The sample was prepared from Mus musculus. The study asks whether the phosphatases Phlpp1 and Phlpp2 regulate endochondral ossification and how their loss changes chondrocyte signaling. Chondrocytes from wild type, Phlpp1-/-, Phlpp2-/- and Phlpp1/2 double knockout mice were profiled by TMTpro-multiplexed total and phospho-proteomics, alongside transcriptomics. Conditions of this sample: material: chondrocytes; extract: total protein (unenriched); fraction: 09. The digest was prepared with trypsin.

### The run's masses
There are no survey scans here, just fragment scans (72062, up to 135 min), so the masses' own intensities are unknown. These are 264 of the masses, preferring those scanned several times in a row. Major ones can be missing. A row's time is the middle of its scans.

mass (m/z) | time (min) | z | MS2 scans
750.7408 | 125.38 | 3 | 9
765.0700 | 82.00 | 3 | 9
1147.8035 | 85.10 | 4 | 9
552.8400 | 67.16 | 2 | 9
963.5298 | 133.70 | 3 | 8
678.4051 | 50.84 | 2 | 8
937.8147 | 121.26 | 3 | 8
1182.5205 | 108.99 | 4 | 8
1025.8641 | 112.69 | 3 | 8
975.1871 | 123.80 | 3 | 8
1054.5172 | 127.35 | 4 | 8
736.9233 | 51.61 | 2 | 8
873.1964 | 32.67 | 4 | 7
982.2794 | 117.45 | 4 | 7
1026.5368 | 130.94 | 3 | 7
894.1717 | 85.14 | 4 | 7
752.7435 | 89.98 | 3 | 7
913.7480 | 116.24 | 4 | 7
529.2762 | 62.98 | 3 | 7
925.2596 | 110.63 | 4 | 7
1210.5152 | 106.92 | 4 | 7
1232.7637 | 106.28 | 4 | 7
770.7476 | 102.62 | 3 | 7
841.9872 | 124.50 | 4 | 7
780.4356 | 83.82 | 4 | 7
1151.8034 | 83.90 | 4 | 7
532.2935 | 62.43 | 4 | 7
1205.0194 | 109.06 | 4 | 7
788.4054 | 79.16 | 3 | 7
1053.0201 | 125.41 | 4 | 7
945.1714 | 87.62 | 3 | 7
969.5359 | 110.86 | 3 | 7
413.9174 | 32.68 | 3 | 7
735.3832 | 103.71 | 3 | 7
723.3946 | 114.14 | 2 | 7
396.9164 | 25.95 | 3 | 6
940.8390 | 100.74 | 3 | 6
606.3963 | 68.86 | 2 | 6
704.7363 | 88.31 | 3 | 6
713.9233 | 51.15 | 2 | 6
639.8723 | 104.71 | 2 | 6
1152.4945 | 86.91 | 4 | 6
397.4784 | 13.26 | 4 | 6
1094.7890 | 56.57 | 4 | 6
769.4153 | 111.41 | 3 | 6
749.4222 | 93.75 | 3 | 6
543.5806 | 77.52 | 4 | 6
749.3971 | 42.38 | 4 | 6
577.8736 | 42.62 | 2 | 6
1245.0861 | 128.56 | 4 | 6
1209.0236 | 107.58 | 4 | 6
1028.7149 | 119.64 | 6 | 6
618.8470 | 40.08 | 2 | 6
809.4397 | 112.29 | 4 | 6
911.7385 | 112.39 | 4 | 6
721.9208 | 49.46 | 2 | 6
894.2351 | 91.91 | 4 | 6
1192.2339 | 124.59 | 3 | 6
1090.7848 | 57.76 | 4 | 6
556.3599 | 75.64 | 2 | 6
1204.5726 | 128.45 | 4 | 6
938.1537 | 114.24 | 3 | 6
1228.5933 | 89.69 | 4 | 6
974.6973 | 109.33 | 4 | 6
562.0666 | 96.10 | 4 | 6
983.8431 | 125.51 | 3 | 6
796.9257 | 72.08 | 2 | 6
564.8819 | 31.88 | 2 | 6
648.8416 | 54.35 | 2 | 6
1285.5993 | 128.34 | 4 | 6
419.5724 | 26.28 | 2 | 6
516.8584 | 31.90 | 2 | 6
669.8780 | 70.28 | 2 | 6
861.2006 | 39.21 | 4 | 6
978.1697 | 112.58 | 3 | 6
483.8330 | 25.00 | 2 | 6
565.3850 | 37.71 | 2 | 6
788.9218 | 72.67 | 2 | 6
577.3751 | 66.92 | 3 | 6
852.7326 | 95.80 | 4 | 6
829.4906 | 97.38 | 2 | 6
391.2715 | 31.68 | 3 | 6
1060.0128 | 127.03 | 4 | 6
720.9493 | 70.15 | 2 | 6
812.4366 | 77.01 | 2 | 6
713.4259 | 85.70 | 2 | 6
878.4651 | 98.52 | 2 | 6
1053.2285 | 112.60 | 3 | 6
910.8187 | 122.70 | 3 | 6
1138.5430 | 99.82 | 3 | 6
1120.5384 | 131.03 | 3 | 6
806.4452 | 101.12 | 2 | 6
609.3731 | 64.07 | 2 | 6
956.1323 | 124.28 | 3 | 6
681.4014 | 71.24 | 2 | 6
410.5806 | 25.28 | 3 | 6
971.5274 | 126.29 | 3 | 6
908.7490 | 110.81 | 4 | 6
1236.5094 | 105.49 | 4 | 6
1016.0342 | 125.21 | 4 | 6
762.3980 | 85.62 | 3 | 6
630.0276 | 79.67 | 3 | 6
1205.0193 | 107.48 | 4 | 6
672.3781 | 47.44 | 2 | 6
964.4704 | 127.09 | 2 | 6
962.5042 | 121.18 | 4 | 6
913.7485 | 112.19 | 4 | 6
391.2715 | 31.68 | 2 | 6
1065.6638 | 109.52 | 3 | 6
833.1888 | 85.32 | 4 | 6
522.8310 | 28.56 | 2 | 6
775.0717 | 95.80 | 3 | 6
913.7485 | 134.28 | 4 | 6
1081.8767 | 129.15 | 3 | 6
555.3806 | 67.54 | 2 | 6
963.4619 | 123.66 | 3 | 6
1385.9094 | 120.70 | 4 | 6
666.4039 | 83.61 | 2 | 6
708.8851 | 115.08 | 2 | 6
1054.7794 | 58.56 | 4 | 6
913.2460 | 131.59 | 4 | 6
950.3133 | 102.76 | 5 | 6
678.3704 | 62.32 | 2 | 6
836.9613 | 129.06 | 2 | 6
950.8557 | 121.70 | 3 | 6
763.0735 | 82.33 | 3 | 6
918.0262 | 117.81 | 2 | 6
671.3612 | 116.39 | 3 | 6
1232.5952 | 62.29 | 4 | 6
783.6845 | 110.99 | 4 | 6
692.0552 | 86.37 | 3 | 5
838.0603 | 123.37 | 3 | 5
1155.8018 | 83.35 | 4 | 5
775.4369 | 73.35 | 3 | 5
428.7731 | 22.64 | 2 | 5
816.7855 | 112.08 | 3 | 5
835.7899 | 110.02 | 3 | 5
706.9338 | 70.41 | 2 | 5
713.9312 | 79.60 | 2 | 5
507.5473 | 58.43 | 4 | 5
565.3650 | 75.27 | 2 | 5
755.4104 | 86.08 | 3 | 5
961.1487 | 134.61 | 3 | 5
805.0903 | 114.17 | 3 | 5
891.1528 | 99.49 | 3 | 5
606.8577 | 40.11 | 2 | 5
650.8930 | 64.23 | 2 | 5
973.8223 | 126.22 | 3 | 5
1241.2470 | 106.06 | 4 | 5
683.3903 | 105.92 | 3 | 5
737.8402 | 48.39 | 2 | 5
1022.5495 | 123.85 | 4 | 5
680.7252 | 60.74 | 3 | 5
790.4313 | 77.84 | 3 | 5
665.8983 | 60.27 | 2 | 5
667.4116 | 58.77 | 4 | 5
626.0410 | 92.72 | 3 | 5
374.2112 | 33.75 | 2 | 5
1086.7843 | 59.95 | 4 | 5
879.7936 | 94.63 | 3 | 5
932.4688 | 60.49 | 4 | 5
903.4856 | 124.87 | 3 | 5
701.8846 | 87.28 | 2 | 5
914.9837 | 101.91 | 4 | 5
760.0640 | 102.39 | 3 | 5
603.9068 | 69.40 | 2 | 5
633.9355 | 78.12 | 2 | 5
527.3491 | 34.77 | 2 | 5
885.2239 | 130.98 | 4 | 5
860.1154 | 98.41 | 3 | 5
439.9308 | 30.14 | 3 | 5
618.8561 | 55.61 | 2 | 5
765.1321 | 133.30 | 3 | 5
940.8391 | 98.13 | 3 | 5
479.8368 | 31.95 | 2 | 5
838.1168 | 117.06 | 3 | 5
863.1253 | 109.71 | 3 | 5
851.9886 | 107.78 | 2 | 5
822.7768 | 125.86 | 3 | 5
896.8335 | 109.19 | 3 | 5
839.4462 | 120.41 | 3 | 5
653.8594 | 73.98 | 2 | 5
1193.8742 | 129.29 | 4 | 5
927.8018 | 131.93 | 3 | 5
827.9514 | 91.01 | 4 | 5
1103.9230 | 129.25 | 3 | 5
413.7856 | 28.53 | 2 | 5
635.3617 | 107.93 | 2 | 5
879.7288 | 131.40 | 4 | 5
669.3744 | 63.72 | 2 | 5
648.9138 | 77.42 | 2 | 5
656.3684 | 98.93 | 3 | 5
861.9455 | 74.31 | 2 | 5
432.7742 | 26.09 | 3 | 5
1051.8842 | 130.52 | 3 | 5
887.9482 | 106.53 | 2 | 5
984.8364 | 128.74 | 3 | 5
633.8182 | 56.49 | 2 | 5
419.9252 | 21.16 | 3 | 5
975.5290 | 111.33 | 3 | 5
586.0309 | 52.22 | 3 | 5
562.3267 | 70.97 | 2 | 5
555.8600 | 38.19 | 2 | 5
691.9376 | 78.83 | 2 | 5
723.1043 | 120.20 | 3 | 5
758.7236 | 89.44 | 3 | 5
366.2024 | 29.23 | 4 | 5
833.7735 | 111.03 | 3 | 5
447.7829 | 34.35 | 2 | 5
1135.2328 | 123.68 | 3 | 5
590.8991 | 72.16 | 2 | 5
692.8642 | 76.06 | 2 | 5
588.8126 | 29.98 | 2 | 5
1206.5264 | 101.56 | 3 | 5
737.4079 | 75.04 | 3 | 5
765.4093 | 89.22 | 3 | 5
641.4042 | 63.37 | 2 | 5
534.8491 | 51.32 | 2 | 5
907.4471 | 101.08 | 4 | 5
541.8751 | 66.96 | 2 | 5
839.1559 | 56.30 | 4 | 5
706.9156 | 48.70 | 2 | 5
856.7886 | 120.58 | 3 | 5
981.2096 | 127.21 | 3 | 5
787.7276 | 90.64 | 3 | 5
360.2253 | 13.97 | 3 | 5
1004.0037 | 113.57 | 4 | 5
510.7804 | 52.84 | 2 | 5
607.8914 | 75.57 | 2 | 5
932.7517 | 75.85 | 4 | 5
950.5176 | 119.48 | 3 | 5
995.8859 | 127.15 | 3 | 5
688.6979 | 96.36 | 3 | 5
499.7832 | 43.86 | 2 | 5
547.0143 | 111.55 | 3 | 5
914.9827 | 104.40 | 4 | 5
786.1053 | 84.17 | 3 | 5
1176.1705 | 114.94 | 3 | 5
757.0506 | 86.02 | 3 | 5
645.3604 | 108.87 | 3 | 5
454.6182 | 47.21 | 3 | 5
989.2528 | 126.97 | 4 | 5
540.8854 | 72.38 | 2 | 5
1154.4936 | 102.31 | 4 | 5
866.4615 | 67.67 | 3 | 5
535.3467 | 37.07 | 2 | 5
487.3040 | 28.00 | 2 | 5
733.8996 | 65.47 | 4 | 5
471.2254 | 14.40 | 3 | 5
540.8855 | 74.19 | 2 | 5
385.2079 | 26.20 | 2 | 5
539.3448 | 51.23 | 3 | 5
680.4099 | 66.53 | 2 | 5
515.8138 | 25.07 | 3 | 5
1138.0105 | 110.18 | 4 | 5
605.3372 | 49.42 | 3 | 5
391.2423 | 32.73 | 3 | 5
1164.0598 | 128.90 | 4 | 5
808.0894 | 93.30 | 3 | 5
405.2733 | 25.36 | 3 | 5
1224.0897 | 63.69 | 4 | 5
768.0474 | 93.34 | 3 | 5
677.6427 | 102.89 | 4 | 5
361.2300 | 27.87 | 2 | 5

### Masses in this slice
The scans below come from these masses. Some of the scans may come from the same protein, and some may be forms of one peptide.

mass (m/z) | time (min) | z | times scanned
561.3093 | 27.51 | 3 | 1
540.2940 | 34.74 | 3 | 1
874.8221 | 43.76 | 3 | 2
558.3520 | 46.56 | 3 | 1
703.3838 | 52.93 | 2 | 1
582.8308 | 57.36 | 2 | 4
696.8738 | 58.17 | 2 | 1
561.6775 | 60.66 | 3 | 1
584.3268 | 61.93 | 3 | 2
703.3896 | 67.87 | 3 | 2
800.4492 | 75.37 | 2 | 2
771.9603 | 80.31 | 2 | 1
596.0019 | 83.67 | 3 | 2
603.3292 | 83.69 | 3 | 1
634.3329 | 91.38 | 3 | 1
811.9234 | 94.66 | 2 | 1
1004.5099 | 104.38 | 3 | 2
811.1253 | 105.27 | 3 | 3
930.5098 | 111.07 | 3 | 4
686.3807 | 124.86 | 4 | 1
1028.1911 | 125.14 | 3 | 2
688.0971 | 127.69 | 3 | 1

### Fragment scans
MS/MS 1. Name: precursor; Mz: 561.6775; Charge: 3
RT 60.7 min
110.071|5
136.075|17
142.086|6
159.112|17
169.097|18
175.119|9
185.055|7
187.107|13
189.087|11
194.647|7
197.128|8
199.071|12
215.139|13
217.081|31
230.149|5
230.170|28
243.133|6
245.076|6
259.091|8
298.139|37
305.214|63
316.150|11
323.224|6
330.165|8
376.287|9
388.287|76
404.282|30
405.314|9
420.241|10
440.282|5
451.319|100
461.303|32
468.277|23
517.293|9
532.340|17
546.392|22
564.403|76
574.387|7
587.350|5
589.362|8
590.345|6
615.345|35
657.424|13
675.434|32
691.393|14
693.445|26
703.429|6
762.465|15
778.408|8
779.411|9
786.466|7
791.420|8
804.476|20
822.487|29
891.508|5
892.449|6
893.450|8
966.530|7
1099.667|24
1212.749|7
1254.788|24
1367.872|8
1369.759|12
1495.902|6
Peptide matches:
  VSELK[TMTpro]EELK[TMTpro], 99%
From: Heterogeneous nuclear ribonucleoprotein U (Hnrnpu, Q8VEK3)
Peak assignments:
y1	451.32
y2	564.40
tag ion	305.21
b3-H2O	298.14
y3-H2O	675.43
y4	822.49
y3	693.45
y5	1254.79
y2-H2O	546.39
y4-H2O	804.48
b2-H2O	169.10
a2	159.11
internal SELK[TMTpro]	762.47
internal K[TMTpro]EE	691.39
b2	187.11
b3	316.15
y6	1367.87
internal SEL	330.17

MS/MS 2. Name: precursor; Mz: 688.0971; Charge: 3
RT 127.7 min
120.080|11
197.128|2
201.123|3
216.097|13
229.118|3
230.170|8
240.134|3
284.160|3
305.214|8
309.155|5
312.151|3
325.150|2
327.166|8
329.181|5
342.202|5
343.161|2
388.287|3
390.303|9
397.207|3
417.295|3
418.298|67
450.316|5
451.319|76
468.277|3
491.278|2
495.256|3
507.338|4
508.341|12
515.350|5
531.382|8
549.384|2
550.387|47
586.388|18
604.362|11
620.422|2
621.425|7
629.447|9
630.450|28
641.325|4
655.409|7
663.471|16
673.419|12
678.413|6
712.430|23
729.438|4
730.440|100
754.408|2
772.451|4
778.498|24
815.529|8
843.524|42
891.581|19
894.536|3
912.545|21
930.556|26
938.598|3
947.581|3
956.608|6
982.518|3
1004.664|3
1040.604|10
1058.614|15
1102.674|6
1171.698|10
Peptide matches:
  [TMTpro]-IPASGISQILDLVK[TMTpro], 99%
From: DNA primase large subunit (Prim2, P33610)
Peak assignments:
b5	730.44
y1	451.32
b1	418.30
y2	550.39
b6	843.52
b7	930.56
y4	778.50
b5-H2O	712.43
b7-H2O	912.55
y5	891.58
b3	586.39
y3	663.47
b8	1058.61
internal SQ	216.10
b4	673.42
b9	1171.70
b8-H2O	1040.60
a1	390.30
a6	815.53
tag ion	305.21
b4-H2O	655.41
internal ILD	342.20
internal ISQ	329.18
b2	515.35
internal LD	229.12
internal IS	201.12
y6	1004.66

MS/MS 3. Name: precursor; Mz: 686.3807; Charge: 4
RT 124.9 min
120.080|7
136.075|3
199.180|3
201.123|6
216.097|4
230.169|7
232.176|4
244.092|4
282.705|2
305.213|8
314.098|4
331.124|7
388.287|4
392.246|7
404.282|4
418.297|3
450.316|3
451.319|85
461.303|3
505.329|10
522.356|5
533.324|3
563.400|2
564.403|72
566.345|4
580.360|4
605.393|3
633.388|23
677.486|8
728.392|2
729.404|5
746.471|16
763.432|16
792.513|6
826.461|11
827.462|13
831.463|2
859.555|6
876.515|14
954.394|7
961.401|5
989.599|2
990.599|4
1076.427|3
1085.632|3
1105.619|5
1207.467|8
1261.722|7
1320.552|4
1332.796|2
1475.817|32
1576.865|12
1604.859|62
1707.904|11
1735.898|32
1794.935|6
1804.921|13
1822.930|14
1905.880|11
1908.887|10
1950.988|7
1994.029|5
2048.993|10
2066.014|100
Peptide matches:
  [TMTpro]-SLQLLMDRVDEMSQDIIK[TMTpro], 99%
From: Eukaryotic translation initiation factor 3 subunit H (Eif3h, Q91WK2)
Peak assignments:
b15	2066.01
y1	451.32
y2	564.40
b11	1604.86
b12	1735.90
b10	1475.82
b3	633.39
b4	746.47
b13	1822.93
b13-H2O	1804.92
a11	1576.87
a12	1707.90
b15-NH3	2048.99
b2	505.33
tag ion	305.21
y3	677.49
b14	1950.99
b1	392.25
internal SQD	331.12
b8	1261.72
a13	1794.94
y4	792.51
b5	859.56
b10-H2O++	729.40
b7	1105.62
internal SQ	216.10
b6	990.60
internal QD	244.09
a3	605.39
y6-H2O	989.60
y2++	282.71

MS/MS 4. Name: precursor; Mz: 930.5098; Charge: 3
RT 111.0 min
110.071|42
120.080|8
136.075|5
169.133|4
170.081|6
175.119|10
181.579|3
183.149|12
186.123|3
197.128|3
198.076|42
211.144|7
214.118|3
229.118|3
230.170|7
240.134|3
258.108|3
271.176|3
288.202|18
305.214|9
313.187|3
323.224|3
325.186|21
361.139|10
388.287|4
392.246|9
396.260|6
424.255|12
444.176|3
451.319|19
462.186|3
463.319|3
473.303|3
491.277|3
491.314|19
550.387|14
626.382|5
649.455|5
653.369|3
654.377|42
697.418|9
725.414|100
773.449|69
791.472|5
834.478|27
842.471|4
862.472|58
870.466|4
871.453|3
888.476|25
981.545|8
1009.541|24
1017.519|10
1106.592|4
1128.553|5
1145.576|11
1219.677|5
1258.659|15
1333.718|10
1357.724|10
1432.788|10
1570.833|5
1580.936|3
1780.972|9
Peptide matches:
  [TMTpro]-SVYAHFPINVVIQEN[Deamidated]GSLVEIR, 99%
From: Large ribosomal subunit protein uL6 (Rpl9, P51410)
Peak assignments:
b4	725.41
y7	773.45
b5	862.47
Imm-H	110.07
b3	654.38
a5	834.48
y8	888.48
b6	1009.54
internal PIN	325.19
b2	491.31
y2	288.20
y11	1258.66
internal PI-CO	183.15
internal PINV	424.26
y10	1145.58
y1	175.12
b9	1333.72
y12	1357.72
y9	1017.52
b10	1432.79
y16	1780.97
tag ion	305.21
b1	392.25
a4	697.42
a6	981.55
Imm-F	120.08
internal PI	211.14
y10-NH3	1128.55
y14	1570.83
Imm-Y	136.08
a3	626.38
b8	1219.68
y8-H2O	870.47
b7	1106.59
y15++	842.47
internal NV	214.12
internal NV-CO	186.12
y8-NH3	871.45
internal NVV	313.19
y2-NH3	271.18
a2	463.32
b2-H2O	473.30
internal VE	229.12
internal QE	258.11

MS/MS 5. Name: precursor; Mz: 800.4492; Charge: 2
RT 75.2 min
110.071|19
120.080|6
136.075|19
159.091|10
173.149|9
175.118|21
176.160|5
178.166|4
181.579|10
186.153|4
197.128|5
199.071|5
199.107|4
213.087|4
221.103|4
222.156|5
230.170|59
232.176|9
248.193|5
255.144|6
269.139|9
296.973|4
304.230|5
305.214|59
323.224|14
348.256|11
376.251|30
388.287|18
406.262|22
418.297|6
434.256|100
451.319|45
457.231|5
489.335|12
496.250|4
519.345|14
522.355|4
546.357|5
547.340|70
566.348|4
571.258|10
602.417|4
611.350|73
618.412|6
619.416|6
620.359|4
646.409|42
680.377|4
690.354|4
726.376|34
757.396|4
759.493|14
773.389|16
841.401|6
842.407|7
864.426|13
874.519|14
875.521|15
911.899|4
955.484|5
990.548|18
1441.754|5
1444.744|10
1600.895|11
Peptide matches:
  [TMTpro]-ELVLDN[Deamidated]C[Carbamidomethyl]K[TMTpro], 99%
From: Acidic leucine-rich nuclear phosphoprotein 32 family member A (Anp32a, O35381) (or a close relative)
Peak assignments:
b1	434.26
y2	611.35
b2	547.34
tag ion	305.21
y1	451.32
b3	646.41
y3	726.38
a1	406.26
b5 iso1	875.52
b4	759.49
b5	874.52
a2	519.35
a3	618.41
y4	841.40

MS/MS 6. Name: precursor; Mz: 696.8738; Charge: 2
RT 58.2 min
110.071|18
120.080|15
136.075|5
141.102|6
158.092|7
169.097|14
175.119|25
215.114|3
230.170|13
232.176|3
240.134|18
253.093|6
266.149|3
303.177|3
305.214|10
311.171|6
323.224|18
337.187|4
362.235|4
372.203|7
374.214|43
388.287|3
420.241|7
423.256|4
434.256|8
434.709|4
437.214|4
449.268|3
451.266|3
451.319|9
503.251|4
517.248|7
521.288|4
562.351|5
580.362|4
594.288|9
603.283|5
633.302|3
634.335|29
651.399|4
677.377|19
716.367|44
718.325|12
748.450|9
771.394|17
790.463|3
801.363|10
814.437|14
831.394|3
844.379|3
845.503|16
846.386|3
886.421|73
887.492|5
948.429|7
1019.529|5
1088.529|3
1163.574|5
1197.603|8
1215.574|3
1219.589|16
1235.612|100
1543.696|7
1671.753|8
Peptide matches:
  [TMTpro]-GSLDLGGDAAGR, 99%
From: Heterogeneous nuclear ribonucleoprotein U (Hnrnpu, Q8VEK3)
Peak assignments:
y8	716.37
y4	374.21
y1	175.12
b4	677.38
tag ion	305.21
y1-NH3	158.09
b3	562.35
b8	1019.53
y7	603.28
b1	362.24
y3	303.18
y9	831.39
y2-NH3	215.11
b2	449.27
b5	790.46

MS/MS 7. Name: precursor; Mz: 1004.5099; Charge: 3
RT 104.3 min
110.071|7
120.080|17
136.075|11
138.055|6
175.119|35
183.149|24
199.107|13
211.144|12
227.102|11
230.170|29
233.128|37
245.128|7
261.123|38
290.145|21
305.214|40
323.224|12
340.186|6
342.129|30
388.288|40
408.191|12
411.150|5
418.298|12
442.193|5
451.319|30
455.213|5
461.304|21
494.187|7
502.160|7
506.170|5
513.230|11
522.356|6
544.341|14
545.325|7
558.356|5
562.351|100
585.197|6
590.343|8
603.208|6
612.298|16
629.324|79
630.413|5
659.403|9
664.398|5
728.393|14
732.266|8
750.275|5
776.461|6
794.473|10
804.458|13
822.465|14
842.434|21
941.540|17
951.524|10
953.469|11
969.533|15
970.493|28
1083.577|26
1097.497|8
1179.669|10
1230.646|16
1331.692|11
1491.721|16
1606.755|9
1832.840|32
Peptide matches:
  EK[TMTpro]PYFPIPEDC[Carbamidomethyl]TFIQNVPLEDR, 99%
From: Heterogeneous nuclear ribonucleoprotein U (Hnrnpu, Q8VEK3)
Peak assignments:
b2	562.35
y5	629.32
tag ion	305.21
internal PY	261.12
internal PY-CO	233.13
y1	175.12
y15	1832.84
internal PED	342.13
y8	970.49
y9	1083.58
internal PI-CO	183.15
y7	842.43
y2	290.15
Imm-F	120.08
a5	941.54
y10	1230.65
y12	1491.72
y5-NH3	612.30
b5	969.53
y6	728.39
b4	822.47
b2-H2O	544.34
b4-H2O	804.46
internal PE-CO	199.11
internal PI	211.14
internal PYF	408.19
Imm-Y	136.08
y11	1331.69
y8-NH3	953.47
internal PE	227.10
a4	794.47
b7	1179.67
b5-H2O	951.52
y13	1606.76
b3	659.40
b7++	590.34
internal PEDC[Carbamidomethyl]	502.16
b2-NH3	545.33
internal FP	245.13
internal IPE	340.19
internal PEDC[Carbamidomethyl]T	603.21
internal IPED	455.21
internal PEDC[Carbamidomethyl]TF	750.28

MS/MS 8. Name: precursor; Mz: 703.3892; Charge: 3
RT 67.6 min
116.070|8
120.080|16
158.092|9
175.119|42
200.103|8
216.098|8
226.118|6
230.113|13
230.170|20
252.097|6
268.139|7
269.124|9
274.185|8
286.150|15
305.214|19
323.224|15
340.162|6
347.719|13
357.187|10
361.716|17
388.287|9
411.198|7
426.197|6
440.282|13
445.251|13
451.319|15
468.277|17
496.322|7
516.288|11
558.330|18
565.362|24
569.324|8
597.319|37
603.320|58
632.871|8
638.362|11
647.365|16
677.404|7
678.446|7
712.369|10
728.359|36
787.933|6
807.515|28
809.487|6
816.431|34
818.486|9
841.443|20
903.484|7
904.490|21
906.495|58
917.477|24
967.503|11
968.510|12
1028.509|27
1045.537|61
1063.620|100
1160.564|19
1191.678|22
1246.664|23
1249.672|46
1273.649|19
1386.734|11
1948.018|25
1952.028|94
Peptide matches:
  [TMTpro]-RNFILDQTNVSAAAQR, 99%
From: Heterogeneous nuclear ribonucleoprotein U (Hnrnpu, Q8VEK3)
Peak assignments:
b6	1063.62
y10	1045.54
y6	603.32
y1	175.12
y8	816.43
y10-NH3	1028.51
y9	917.48
b7	1191.68
tag ion	305.21
y12	1273.65
y11	1160.56
b2-NH3	558.33
b3++	361.72
Imm-F	120.08
y2-NH3	286.15
internal QT	230.11
y4	445.25
y13	1386.73
y5	516.29
y3-NH3	357.19
y1-NH3	158.09
b4-NH3	818.49
internal AQ	200.10
internal TN	216.10
b11-H2O++	787.93

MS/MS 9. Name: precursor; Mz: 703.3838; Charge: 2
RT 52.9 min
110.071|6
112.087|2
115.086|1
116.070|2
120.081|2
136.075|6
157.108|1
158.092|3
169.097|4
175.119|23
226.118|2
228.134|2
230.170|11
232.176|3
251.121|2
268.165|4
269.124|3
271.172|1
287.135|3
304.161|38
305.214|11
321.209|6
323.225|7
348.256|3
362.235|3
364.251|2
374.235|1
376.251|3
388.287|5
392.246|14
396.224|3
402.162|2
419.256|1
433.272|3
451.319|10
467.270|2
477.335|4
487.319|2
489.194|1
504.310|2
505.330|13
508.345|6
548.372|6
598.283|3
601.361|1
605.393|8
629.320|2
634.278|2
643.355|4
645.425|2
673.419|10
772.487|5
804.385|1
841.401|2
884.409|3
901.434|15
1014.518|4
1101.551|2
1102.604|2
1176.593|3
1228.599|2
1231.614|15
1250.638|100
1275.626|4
Peptide matches:
  [TMTpro]-SLPAVQSDER, 99%
From: DNA primase large subunit (Prim2, P33610)
Peak assignments:
y2	304.16
y1	175.12
y8	901.43
b1	392.25
b2	505.33
tag ion	305.21
b4	673.42
b5	772.49
y9	1014.52
internal PAV	268.17
a2	477.34
y2-NH3	287.14
y1-NH3	158.09
internal PAVQ	396.22
y8-NH3	884.41
internal PAVQSD	598.28
b2-H2O	487.32
y5	634.28
Imm-R-NH3	112.09
b8	1102.60
a1	364.25
a4	645.43
y3-NH3	402.16
y4-NH3	489.19
y1-H2O	157.11
y7	804.39

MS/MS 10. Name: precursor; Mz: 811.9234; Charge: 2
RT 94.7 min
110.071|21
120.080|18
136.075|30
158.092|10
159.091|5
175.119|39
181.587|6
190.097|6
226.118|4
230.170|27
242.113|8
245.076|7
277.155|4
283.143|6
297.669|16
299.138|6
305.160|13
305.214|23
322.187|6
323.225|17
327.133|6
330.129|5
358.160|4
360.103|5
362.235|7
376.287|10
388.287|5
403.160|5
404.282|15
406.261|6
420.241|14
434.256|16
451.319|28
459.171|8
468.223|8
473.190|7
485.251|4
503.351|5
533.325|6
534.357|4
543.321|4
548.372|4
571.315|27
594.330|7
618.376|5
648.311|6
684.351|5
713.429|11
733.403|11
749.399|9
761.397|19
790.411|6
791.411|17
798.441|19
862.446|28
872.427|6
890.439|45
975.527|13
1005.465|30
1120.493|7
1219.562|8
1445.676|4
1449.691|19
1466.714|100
Peptide matches:
  [TMTpro]-VVDDEIYYFR, 99%
From: Protein polybromo-1 (Pbrm1, Q8BSQ9)
Peak assignments:
y6	890.44
y1	175.12
y7	1005.47
Imm-Y	136.08
b5	862.45
tag ion	305.21
y5	761.40
Imm-F	120.08
b1	404.28
b6	975.53
y2-NH3	305.16
b4	733.40
a1	376.29
y1-NH3	158.09
internal VDDE	459.17
y3-NH3	468.22
y9	1219.56
y8	1120.49
internal DDEI	473.19
y4	648.31
y2	322.19
y6-H2O	872.43
internal DDE	360.10
internal VDD	330.13
b3	618.38
b2	503.35
internal DEI	358.16
y3	485.25

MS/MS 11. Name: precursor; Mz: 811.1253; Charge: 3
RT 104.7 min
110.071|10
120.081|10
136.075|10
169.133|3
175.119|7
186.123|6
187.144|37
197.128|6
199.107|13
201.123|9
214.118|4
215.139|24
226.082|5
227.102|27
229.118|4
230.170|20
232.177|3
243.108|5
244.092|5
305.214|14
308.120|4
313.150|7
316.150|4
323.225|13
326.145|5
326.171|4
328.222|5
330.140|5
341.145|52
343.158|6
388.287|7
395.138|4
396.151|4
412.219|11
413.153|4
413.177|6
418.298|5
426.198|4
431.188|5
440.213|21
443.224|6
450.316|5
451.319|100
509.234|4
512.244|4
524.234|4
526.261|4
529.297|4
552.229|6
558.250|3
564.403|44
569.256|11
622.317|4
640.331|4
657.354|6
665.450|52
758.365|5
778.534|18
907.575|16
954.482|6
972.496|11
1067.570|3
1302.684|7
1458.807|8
Peptide matches:
  TILSNQTVDIPENVEITLK[TMTpro], 99%
From: Large ribosomal subunit protein uL6 (Rpl9, P51410)
Peak assignments:
y1	451.32
y3	665.45
internal PEN	341.15
y2	564.40
a2	187.14
internal PE	227.10
b2	215.14
internal PENV	440.21
y4	778.53
y5	907.58
tag ion	305.21
internal PE-CO	199.11
b9	972.50
internal PENVE	569.26
internal LS	201.12
internal NV-CO	186.12
b9-H2O	954.48
internal ENV	343.16
internal LSNQ	443.22
b2-H2O	197.13
b6	657.35
internal NQ	243.11
b3	328.22
internal EN-H2O	226.08
internal EN	244.09
internal SNQT	431.19
internal SNQ	330.14
internal DIP	326.17
internal NV	214.12
internal DI	229.12
internal TVD	316.15
b6-NH3	640.33
b5	529.30
b10-H2O	1067.57

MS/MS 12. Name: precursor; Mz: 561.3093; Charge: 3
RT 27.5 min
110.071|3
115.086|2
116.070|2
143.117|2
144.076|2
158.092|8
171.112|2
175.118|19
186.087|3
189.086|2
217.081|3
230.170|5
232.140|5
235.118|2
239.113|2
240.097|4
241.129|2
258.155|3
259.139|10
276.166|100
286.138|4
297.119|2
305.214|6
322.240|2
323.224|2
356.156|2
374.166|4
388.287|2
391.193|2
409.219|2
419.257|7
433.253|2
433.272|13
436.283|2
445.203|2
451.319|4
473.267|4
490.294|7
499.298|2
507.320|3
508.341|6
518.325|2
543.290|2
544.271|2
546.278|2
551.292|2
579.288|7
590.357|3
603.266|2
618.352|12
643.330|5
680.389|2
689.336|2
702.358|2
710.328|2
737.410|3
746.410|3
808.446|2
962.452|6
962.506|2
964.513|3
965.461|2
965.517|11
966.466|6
Peptide matches:
  [TMTpro]-QGQQQAGGDGK[TMTpro], 99%
From: Heterogeneous nuclear ribonucleoprotein U (Hnrnpu, Q8VEK3)
Peak assignments:
b1	433.27
b3	618.35
b2	490.29
tag ion	305.21
y2	508.34
y1	451.32
b2-NH3	473.27
b4	746.41
y5	737.41
a3	590.36
y6	808.45
y4	680.39

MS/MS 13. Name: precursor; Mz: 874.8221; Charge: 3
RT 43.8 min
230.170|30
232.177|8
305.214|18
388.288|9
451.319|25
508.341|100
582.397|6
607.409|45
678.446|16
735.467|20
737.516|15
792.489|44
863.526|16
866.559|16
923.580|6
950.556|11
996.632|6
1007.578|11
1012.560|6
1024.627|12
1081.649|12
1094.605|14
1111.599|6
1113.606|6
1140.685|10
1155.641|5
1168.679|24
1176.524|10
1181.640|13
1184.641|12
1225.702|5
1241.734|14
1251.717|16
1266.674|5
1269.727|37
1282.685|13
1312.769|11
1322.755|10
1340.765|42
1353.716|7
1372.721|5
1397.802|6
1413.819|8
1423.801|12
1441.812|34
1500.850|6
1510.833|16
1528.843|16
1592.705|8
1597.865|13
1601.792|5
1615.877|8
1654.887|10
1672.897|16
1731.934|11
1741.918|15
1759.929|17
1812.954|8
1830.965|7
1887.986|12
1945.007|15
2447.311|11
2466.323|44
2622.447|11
Peptide matches:
  [TMTpro]-K[TMTpro]EGTGSTATSSGSAGGAVGK[TMTpro], 99%
From: Eukaryotic translation initiation factor 3 subunit H (Eif3h, Q91WK2)
Peak assignments:
y2	508.34
y3	607.41
y6	792.49
b8	1340.77
b7	1269.73
b9	1441.81
y1	451.32
b6	1168.68
y5	735.47
tag ion	305.21
b13	1759.93
b2	866.56
y4	678.45
y7	863.53
b10-H2O	1510.83
b12	1672.90
b10	1528.84
b7-H2O	1251.72
b1	737.52
b16	1945.01
b13-H2O	1741.92
y10	1094.61
a7	1241.73
y12	1282.69
b11-H2O	1597.87
y11	1181.64
b4	1024.63
b15	1887.99
b9-H2O	1423.80
b5	1081.65
y9	1007.58
a8	1312.77
a13	1731.93
prec	2622.45
y8	950.56
b8-H2O	1322.76
b12-H2O	1654.89
a6	1140.69
a9	1413.82
b11	1615.88
b14-H2O	1812.95
y13	1353.72
b14	1830.97
a4	996.63
b3	923.58
a10	1500.85

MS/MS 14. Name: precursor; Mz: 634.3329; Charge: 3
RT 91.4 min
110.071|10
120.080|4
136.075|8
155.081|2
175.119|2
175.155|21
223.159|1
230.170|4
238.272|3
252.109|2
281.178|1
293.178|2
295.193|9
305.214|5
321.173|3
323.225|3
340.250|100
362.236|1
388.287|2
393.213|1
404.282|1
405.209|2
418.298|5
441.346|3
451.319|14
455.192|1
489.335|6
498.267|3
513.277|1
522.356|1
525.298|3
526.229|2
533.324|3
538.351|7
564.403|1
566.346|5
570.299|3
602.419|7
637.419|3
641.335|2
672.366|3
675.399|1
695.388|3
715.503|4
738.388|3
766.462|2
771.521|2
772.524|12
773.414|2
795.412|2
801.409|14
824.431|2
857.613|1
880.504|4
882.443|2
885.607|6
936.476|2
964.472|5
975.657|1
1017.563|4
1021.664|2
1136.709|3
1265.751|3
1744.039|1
Peptide matches:
  [TMTpro]-GYFEYIEEDK[TMTpro], 99%
From: Heterogeneous nuclear ribonucleoprotein U (Hnrnpu, Q8VEK3) (or a close relative)
Peak assignments:
y1	451.32
b4	801.41
Imm-Y	136.08
b5	964.47
tag ion	305.21
y2	566.35
Imm-F	120.08
b3	672.37
b2	525.30
y3	695.39
y4	824.43
a5	936.48
a4	773.41
b1	362.24
Looks chimeric with: [TMTpro]-LAILGIHNEVSK[TMTpro] (3+), giving b2 489.34, y2 538.35, b3 602.42, y3 637.42, b4 715.50, y4 766.46, b5 772.52, y5 880.50, b6 885.61, y6 1017.56, b8 1136.71, b9 1265.75

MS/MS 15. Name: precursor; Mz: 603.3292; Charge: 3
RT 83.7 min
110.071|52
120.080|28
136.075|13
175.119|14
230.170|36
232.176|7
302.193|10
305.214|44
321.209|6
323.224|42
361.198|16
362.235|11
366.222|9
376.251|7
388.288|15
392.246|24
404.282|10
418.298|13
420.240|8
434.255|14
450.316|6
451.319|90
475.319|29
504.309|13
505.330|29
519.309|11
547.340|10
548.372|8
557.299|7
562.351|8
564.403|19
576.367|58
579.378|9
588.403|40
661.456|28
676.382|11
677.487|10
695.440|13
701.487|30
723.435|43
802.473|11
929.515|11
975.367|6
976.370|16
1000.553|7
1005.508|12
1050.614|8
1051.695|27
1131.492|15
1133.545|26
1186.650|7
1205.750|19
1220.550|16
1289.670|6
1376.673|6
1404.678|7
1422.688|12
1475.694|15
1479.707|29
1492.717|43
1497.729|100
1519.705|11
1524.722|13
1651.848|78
Peptide matches:
  [TMTpro]-VDEMSQDIIK[TMTpro] plus a sodium ion in place of a proton (+21.982 Da), site not determined, 40%
  other, 60%
From: Eukaryotic translation initiation factor 3 subunit H (Eif3h, Q91WK2), if the peptide is right
Peak assignments:
y1	451.32
tag ion	305.21
y2	564.40
b7	1131.49
y6++	504.31
b2	519.31
b1	404.28
y3	677.49
y8	1289.67

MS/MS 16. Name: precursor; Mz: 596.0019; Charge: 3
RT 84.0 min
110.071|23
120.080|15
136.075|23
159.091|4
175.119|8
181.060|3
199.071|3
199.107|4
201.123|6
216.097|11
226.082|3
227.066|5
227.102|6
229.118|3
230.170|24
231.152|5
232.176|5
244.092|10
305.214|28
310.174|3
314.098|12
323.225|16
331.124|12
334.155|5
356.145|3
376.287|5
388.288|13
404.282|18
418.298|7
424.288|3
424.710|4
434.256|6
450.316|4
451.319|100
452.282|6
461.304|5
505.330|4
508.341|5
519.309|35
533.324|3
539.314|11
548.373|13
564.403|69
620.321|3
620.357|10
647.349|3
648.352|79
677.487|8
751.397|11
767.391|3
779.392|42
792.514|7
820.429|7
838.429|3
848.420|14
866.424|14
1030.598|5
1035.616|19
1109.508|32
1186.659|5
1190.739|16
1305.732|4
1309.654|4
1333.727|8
Compared with scan 3, the neutral mass is about 956.51 Da lighter. The peaks in common include that scan's y1, y2, y3 and y4. Shifted by that mass: scan 3's b10 to 519.31 (b2 here), b11 to 648.35 (b3 here), b12 to 779.39 (b4 here), b13 to 866.42 (b5 here), b15 to 1109.51 (b7 here).
Peptide matches:
  [TMTpro]-VDEMSQDIIK[TMTpro], 99%
From: Eukaryotic translation initiation factor 3 subunit H (Eif3h, Q91WK2)
Peak assignments:
y1	451.32
b3	648.35
y2	564.40
b4	779.39
b2	519.31
b7	1109.51
tag ion	305.21
b1	404.28
b5-H2O	848.42
b5	866.42
internal SQD	331.12
a4	751.40
internal SQ	216.10
internal QD	244.09
a3	620.36
y3	677.49
y4	792.51
internal DI-CO	201.12
a1	376.29
a5	838.43
internal DI	229.12

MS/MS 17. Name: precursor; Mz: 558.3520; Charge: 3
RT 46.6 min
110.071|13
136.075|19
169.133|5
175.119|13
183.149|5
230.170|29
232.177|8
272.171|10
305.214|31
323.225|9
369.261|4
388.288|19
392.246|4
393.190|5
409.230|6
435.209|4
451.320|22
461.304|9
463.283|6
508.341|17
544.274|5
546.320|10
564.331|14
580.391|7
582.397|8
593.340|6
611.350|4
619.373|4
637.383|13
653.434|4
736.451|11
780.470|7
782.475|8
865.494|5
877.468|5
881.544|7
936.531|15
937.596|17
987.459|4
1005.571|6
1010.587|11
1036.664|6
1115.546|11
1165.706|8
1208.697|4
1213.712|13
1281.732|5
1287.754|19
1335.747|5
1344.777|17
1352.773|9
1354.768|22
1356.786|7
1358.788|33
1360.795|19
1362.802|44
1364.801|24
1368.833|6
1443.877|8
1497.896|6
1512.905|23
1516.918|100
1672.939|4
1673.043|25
Peptide matches:
  [TMTpro]-K[TMTpro]AEVEGK[TMTpro], 90%
From: Heterogeneous nuclear ribonucleoprotein U (Hnrnpu, Q8VEK3)
Peak assignments:
tag ion	305.21
prec	1673.04
y1	451.32
y2	508.34
b3	937.60
y6	936.53
y3	637.38
y4	736.45
b5	1165.71
b4	1036.66
y5	865.49
b1++	369.26
y3-H2O	619.37

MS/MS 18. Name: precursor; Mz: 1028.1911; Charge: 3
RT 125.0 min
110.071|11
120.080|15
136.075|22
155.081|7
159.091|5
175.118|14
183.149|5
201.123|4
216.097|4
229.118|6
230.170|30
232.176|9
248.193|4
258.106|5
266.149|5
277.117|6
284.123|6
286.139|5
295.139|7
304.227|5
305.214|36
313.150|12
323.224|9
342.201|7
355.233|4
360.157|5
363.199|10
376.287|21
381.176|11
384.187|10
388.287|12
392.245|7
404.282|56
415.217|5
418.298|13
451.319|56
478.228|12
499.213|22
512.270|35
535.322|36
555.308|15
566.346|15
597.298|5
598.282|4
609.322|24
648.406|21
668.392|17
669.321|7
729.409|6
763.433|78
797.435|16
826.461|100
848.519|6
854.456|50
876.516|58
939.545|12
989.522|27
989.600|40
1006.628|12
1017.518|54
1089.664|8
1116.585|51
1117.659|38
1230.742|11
Peptide matches:
  [TMTpro]-SYIEGYVPSQADVAVFEAVSGPPPADL, 90%
From: Elongation factor 1-beta (Eef1b, O70251)
Peak assignments:
a5	826.46
b6	1017.52
b7	1116.59
b5	854.46
tag ion	305.21
y5	512.27
a6	989.52
y6	609.32
internal PSQAD	499.21
Imm-Y	136.08
b3	668.39
b4	797.44
b2	555.31
Imm-F	120.08
internal PPPAD	478.23
internal PSQ	313.15
internal PPAD	381.18
internal PPPA	363.20
internal PSQA	384.19
internal PSQ-H2O	295.14
b1	392.25
internal PAD	284.12
y2-H2O	229.12
y4	415.22
internal PPA	266.15
internal ADV	286.14
internal PSQADV	598.28

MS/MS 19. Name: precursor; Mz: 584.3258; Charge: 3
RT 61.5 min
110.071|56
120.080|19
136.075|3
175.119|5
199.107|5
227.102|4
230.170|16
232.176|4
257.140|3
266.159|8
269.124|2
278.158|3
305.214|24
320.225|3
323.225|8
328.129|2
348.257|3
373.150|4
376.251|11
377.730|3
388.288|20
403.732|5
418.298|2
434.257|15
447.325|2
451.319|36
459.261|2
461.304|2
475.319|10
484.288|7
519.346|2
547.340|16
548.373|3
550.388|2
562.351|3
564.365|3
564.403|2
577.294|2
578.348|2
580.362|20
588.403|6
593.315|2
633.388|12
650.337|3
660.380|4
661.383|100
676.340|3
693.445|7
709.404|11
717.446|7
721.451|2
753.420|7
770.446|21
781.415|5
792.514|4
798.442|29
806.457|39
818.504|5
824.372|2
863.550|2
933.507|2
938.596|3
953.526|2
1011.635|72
Peptide matches:
  [TMTpro]-ELNHFPEEK[TMTpro], 99%
From: Ferrochelatase, mitochondrial (Fech, P22315)
Peak assignments:
b3	661.38
Imm-H	110.07
y4	806.46
y1	451.32
b4	798.44
tag ion	305.21
a4	770.45
y2	580.36
Imm-F	120.08
b2	547.34
b1	434.26
a3	633.39
y3	709.40
y4++	403.73
internal PE-CO	199.11
b4-NH3	781.42
internal PE	227.10
y2-H2O	562.35
a2	519.35
y5	953.53

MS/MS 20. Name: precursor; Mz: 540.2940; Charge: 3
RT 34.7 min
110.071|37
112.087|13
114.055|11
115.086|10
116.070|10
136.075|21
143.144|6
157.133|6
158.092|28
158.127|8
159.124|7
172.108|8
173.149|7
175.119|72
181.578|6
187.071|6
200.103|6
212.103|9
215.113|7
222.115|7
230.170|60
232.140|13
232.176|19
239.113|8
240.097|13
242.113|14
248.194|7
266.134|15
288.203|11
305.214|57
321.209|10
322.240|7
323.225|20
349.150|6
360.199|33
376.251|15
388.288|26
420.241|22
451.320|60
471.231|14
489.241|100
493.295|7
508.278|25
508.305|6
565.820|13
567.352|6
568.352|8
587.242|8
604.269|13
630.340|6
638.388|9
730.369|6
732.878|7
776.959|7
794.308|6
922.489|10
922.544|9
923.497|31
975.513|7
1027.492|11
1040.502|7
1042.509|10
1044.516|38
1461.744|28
Peptide matches:
  [TMTpro]-DYK[TMTpro]DEQGR, 99%
From: Protein polybromo-1 (Pbrm1, Q8BSQ9)
Peak assignments:
y4	489.24
y1	175.12
tag ion	305.21
y3	360.20
y1-NH3	158.09
b1	420.24
Imm-Y	136.08
y4-H2O	471.23
Imm-R-NH3	112.09
y2	232.14
b4++	565.82
y5	604.27
y5-NH3	587.24
y2-NH3	215.11
b3++	508.31
b5++	630.34

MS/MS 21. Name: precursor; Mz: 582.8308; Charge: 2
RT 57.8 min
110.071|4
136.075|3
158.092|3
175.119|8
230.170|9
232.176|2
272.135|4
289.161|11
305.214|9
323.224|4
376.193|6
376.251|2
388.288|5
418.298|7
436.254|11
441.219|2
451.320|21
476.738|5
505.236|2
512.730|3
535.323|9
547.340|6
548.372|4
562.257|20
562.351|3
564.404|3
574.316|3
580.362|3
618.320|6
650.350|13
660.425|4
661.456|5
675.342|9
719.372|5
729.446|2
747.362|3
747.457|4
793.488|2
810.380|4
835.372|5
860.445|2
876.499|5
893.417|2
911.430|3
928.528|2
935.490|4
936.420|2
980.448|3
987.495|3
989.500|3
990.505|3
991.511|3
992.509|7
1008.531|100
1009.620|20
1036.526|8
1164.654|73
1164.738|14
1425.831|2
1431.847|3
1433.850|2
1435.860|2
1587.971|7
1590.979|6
Peptide matches:
  [TMTpro]-LELSENR, 90%
From: Acidic leucine-rich nuclear phosphoprotein 32 family member A (Anp32a, O35381) (or a close relative)
Peak assignments:
prec	1164.65
y2	289.16
tag ion	305.21
y1	175.12
b1	418.30
y5	618.32
b2	547.34
b5	876.50
b3	660.43
y2-NH3	272.14
b4	747.46
y6	747.36
y1-NH3	158.09
prec-NH3++	574.32
y4	505.24
b4-H2O	729.45

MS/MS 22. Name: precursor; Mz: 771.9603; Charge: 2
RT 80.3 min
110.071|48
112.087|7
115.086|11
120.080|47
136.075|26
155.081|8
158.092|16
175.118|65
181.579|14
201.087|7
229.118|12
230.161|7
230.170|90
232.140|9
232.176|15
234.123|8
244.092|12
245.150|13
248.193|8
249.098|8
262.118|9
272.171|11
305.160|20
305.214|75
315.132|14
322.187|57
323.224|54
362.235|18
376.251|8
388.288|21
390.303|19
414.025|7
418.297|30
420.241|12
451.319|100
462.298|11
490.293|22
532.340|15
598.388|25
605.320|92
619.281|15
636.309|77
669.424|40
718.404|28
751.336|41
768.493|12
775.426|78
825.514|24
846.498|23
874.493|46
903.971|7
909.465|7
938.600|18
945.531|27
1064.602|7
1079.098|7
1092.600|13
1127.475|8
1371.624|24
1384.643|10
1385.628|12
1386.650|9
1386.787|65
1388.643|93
Peptide matches:
  [TMTpro]-GQDLGVAFK[TMTpro], 99%
From: Heterogeneous nuclear ribonucleoprotein U (Hnrnpu, Q8VEK3)
Peak assignments:
y1	451.32
b3	605.32
b5	775.43
tag ion	305.21
Imm-F	120.08
b6	874.49
y3	669.42
b4	718.40
b7	945.53
y2	598.39
y5	825.51
a6	846.50
b2	490.29
b1	362.24
y6	938.60
b8	1092.60
y4	768.49
a2	462.30
a8	1064.60

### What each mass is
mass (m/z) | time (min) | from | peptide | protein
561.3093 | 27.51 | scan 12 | [TMTpro]-QGQQQAGGDGK[TMTpro] | Hnrnpu
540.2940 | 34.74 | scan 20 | [TMTpro]-DYK[TMTpro]DEQGR | Pbrm1
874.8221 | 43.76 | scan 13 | [TMTpro]-K[TMTpro]EGTGSTATSSGSAGGAVGK[TMTpro] | Eif3h
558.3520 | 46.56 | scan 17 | [TMTpro]-K[TMTpro]AEVEGK[TMTpro] | Hnrnpu
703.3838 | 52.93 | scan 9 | [TMTpro]-SLPAVQSDER | Prim2
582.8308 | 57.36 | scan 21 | [TMTpro]-LELSENR | Anp32a (or a close relative)
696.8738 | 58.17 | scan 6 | [TMTpro]-GSLDLGGDAAGR | Hnrnpu
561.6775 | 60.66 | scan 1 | VSELK[TMTpro]EELK[TMTpro] | Hnrnpu
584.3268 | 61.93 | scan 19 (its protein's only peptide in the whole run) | [TMTpro]-ELNHFPEEK[TMTpro] | Fech (rests on one peptide)
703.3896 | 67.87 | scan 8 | [TMTpro]-RNFILDQTNVSAAAQR | Hnrnpu
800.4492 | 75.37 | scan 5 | [TMTpro]-ELVLDN[Deamidated]C[Carbamidomethyl]K[TMTpro] | Anp32a (or a close relative)
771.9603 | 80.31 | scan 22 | [TMTpro]-GQDLGVAFK[TMTpro] | Hnrnpu
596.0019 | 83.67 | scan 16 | [TMTpro]-VDEMSQDIIK[TMTpro] | Eif3h
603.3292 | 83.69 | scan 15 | [TMTpro]-VDEMSQDIIK[TMTpro] with a sodium ion in place of a proton (+21.982 Da) (unlocalised) (only a guess) | Eif3h, if the peptide is right
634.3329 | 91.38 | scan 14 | [TMTpro]-GYFEYIEEDK[TMTpro] | Hnrnpu (or a close relative)
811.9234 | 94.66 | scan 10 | [TMTpro]-VVDDEIYYFR | Pbrm1
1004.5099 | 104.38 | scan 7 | EK[TMTpro]PYFPIPEDC[Carbamidomethyl]TFIQNVPLEDR | Hnrnpu
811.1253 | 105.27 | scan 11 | TILSNQTVDIPENVEITLK[TMTpro] | Rpl9
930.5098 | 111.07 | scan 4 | [TMTpro]-SVYAHFPINVVIQEN[Deamidated]GSLVEIR | Rpl9
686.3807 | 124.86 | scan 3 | [TMTpro]-SLQLLMDRVDEMSQDIIK[TMTpro] | Eif3h
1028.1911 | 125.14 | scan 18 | [TMTpro]-SYIEGYVPSQADVAVFEAVSGPPPADL | Eef1b
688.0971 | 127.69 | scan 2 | [TMTpro]-IPASGISQILDLVK[TMTpro] | Prim2

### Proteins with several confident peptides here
- Scans 1, 6, 7, 8, 12, 14, 17 and 22: 8 peptides of Heterogeneous nuclear ribonucleoprotein U (Hnrnpu, Q8VEK3). These scans cover residues 13-21, 57-68, 200-210, 232-241, 401-409, 439-460, 551-566 and 596-602 of its 800 residues. 1 of the peptides could also come from a close relative.
- Scans 2 and 9: 2 peptides of DNA primase large subunit (Prim2, P33610). These scans cover residues 236-245 and 403-416 of its 505 residues.
- Scans 3, 13 and 16: 3 peptides of Eukaryotic translation initiation factor 3 subunit H (Eif3h, Q91WK2). These scans cover residues 5-24 and 242-259 of its 352 residues. Scan 15 may belong here too.
- Scans 4 and 11: 2 peptides of Large ribosomal subunit protein uL6 (Rpl9, P51410). These scans cover residues 3-21 and 94-115 of its 192 residues.
- Scans 5 and 21: 2 peptides of Acidic leucine-rich nuclear phosphoprotein 32 family member A (Anp32a, O35381). These scans cover residues 21-28 and 69-75 of its 247 residues. Each could also come from a close relative.
- Scans 10 and 20: 2 peptides of Protein polybromo-1 (Pbrm1, Q8BSQ9). These scans cover residues 59-66 and 1283-1292 of its 1634 residues.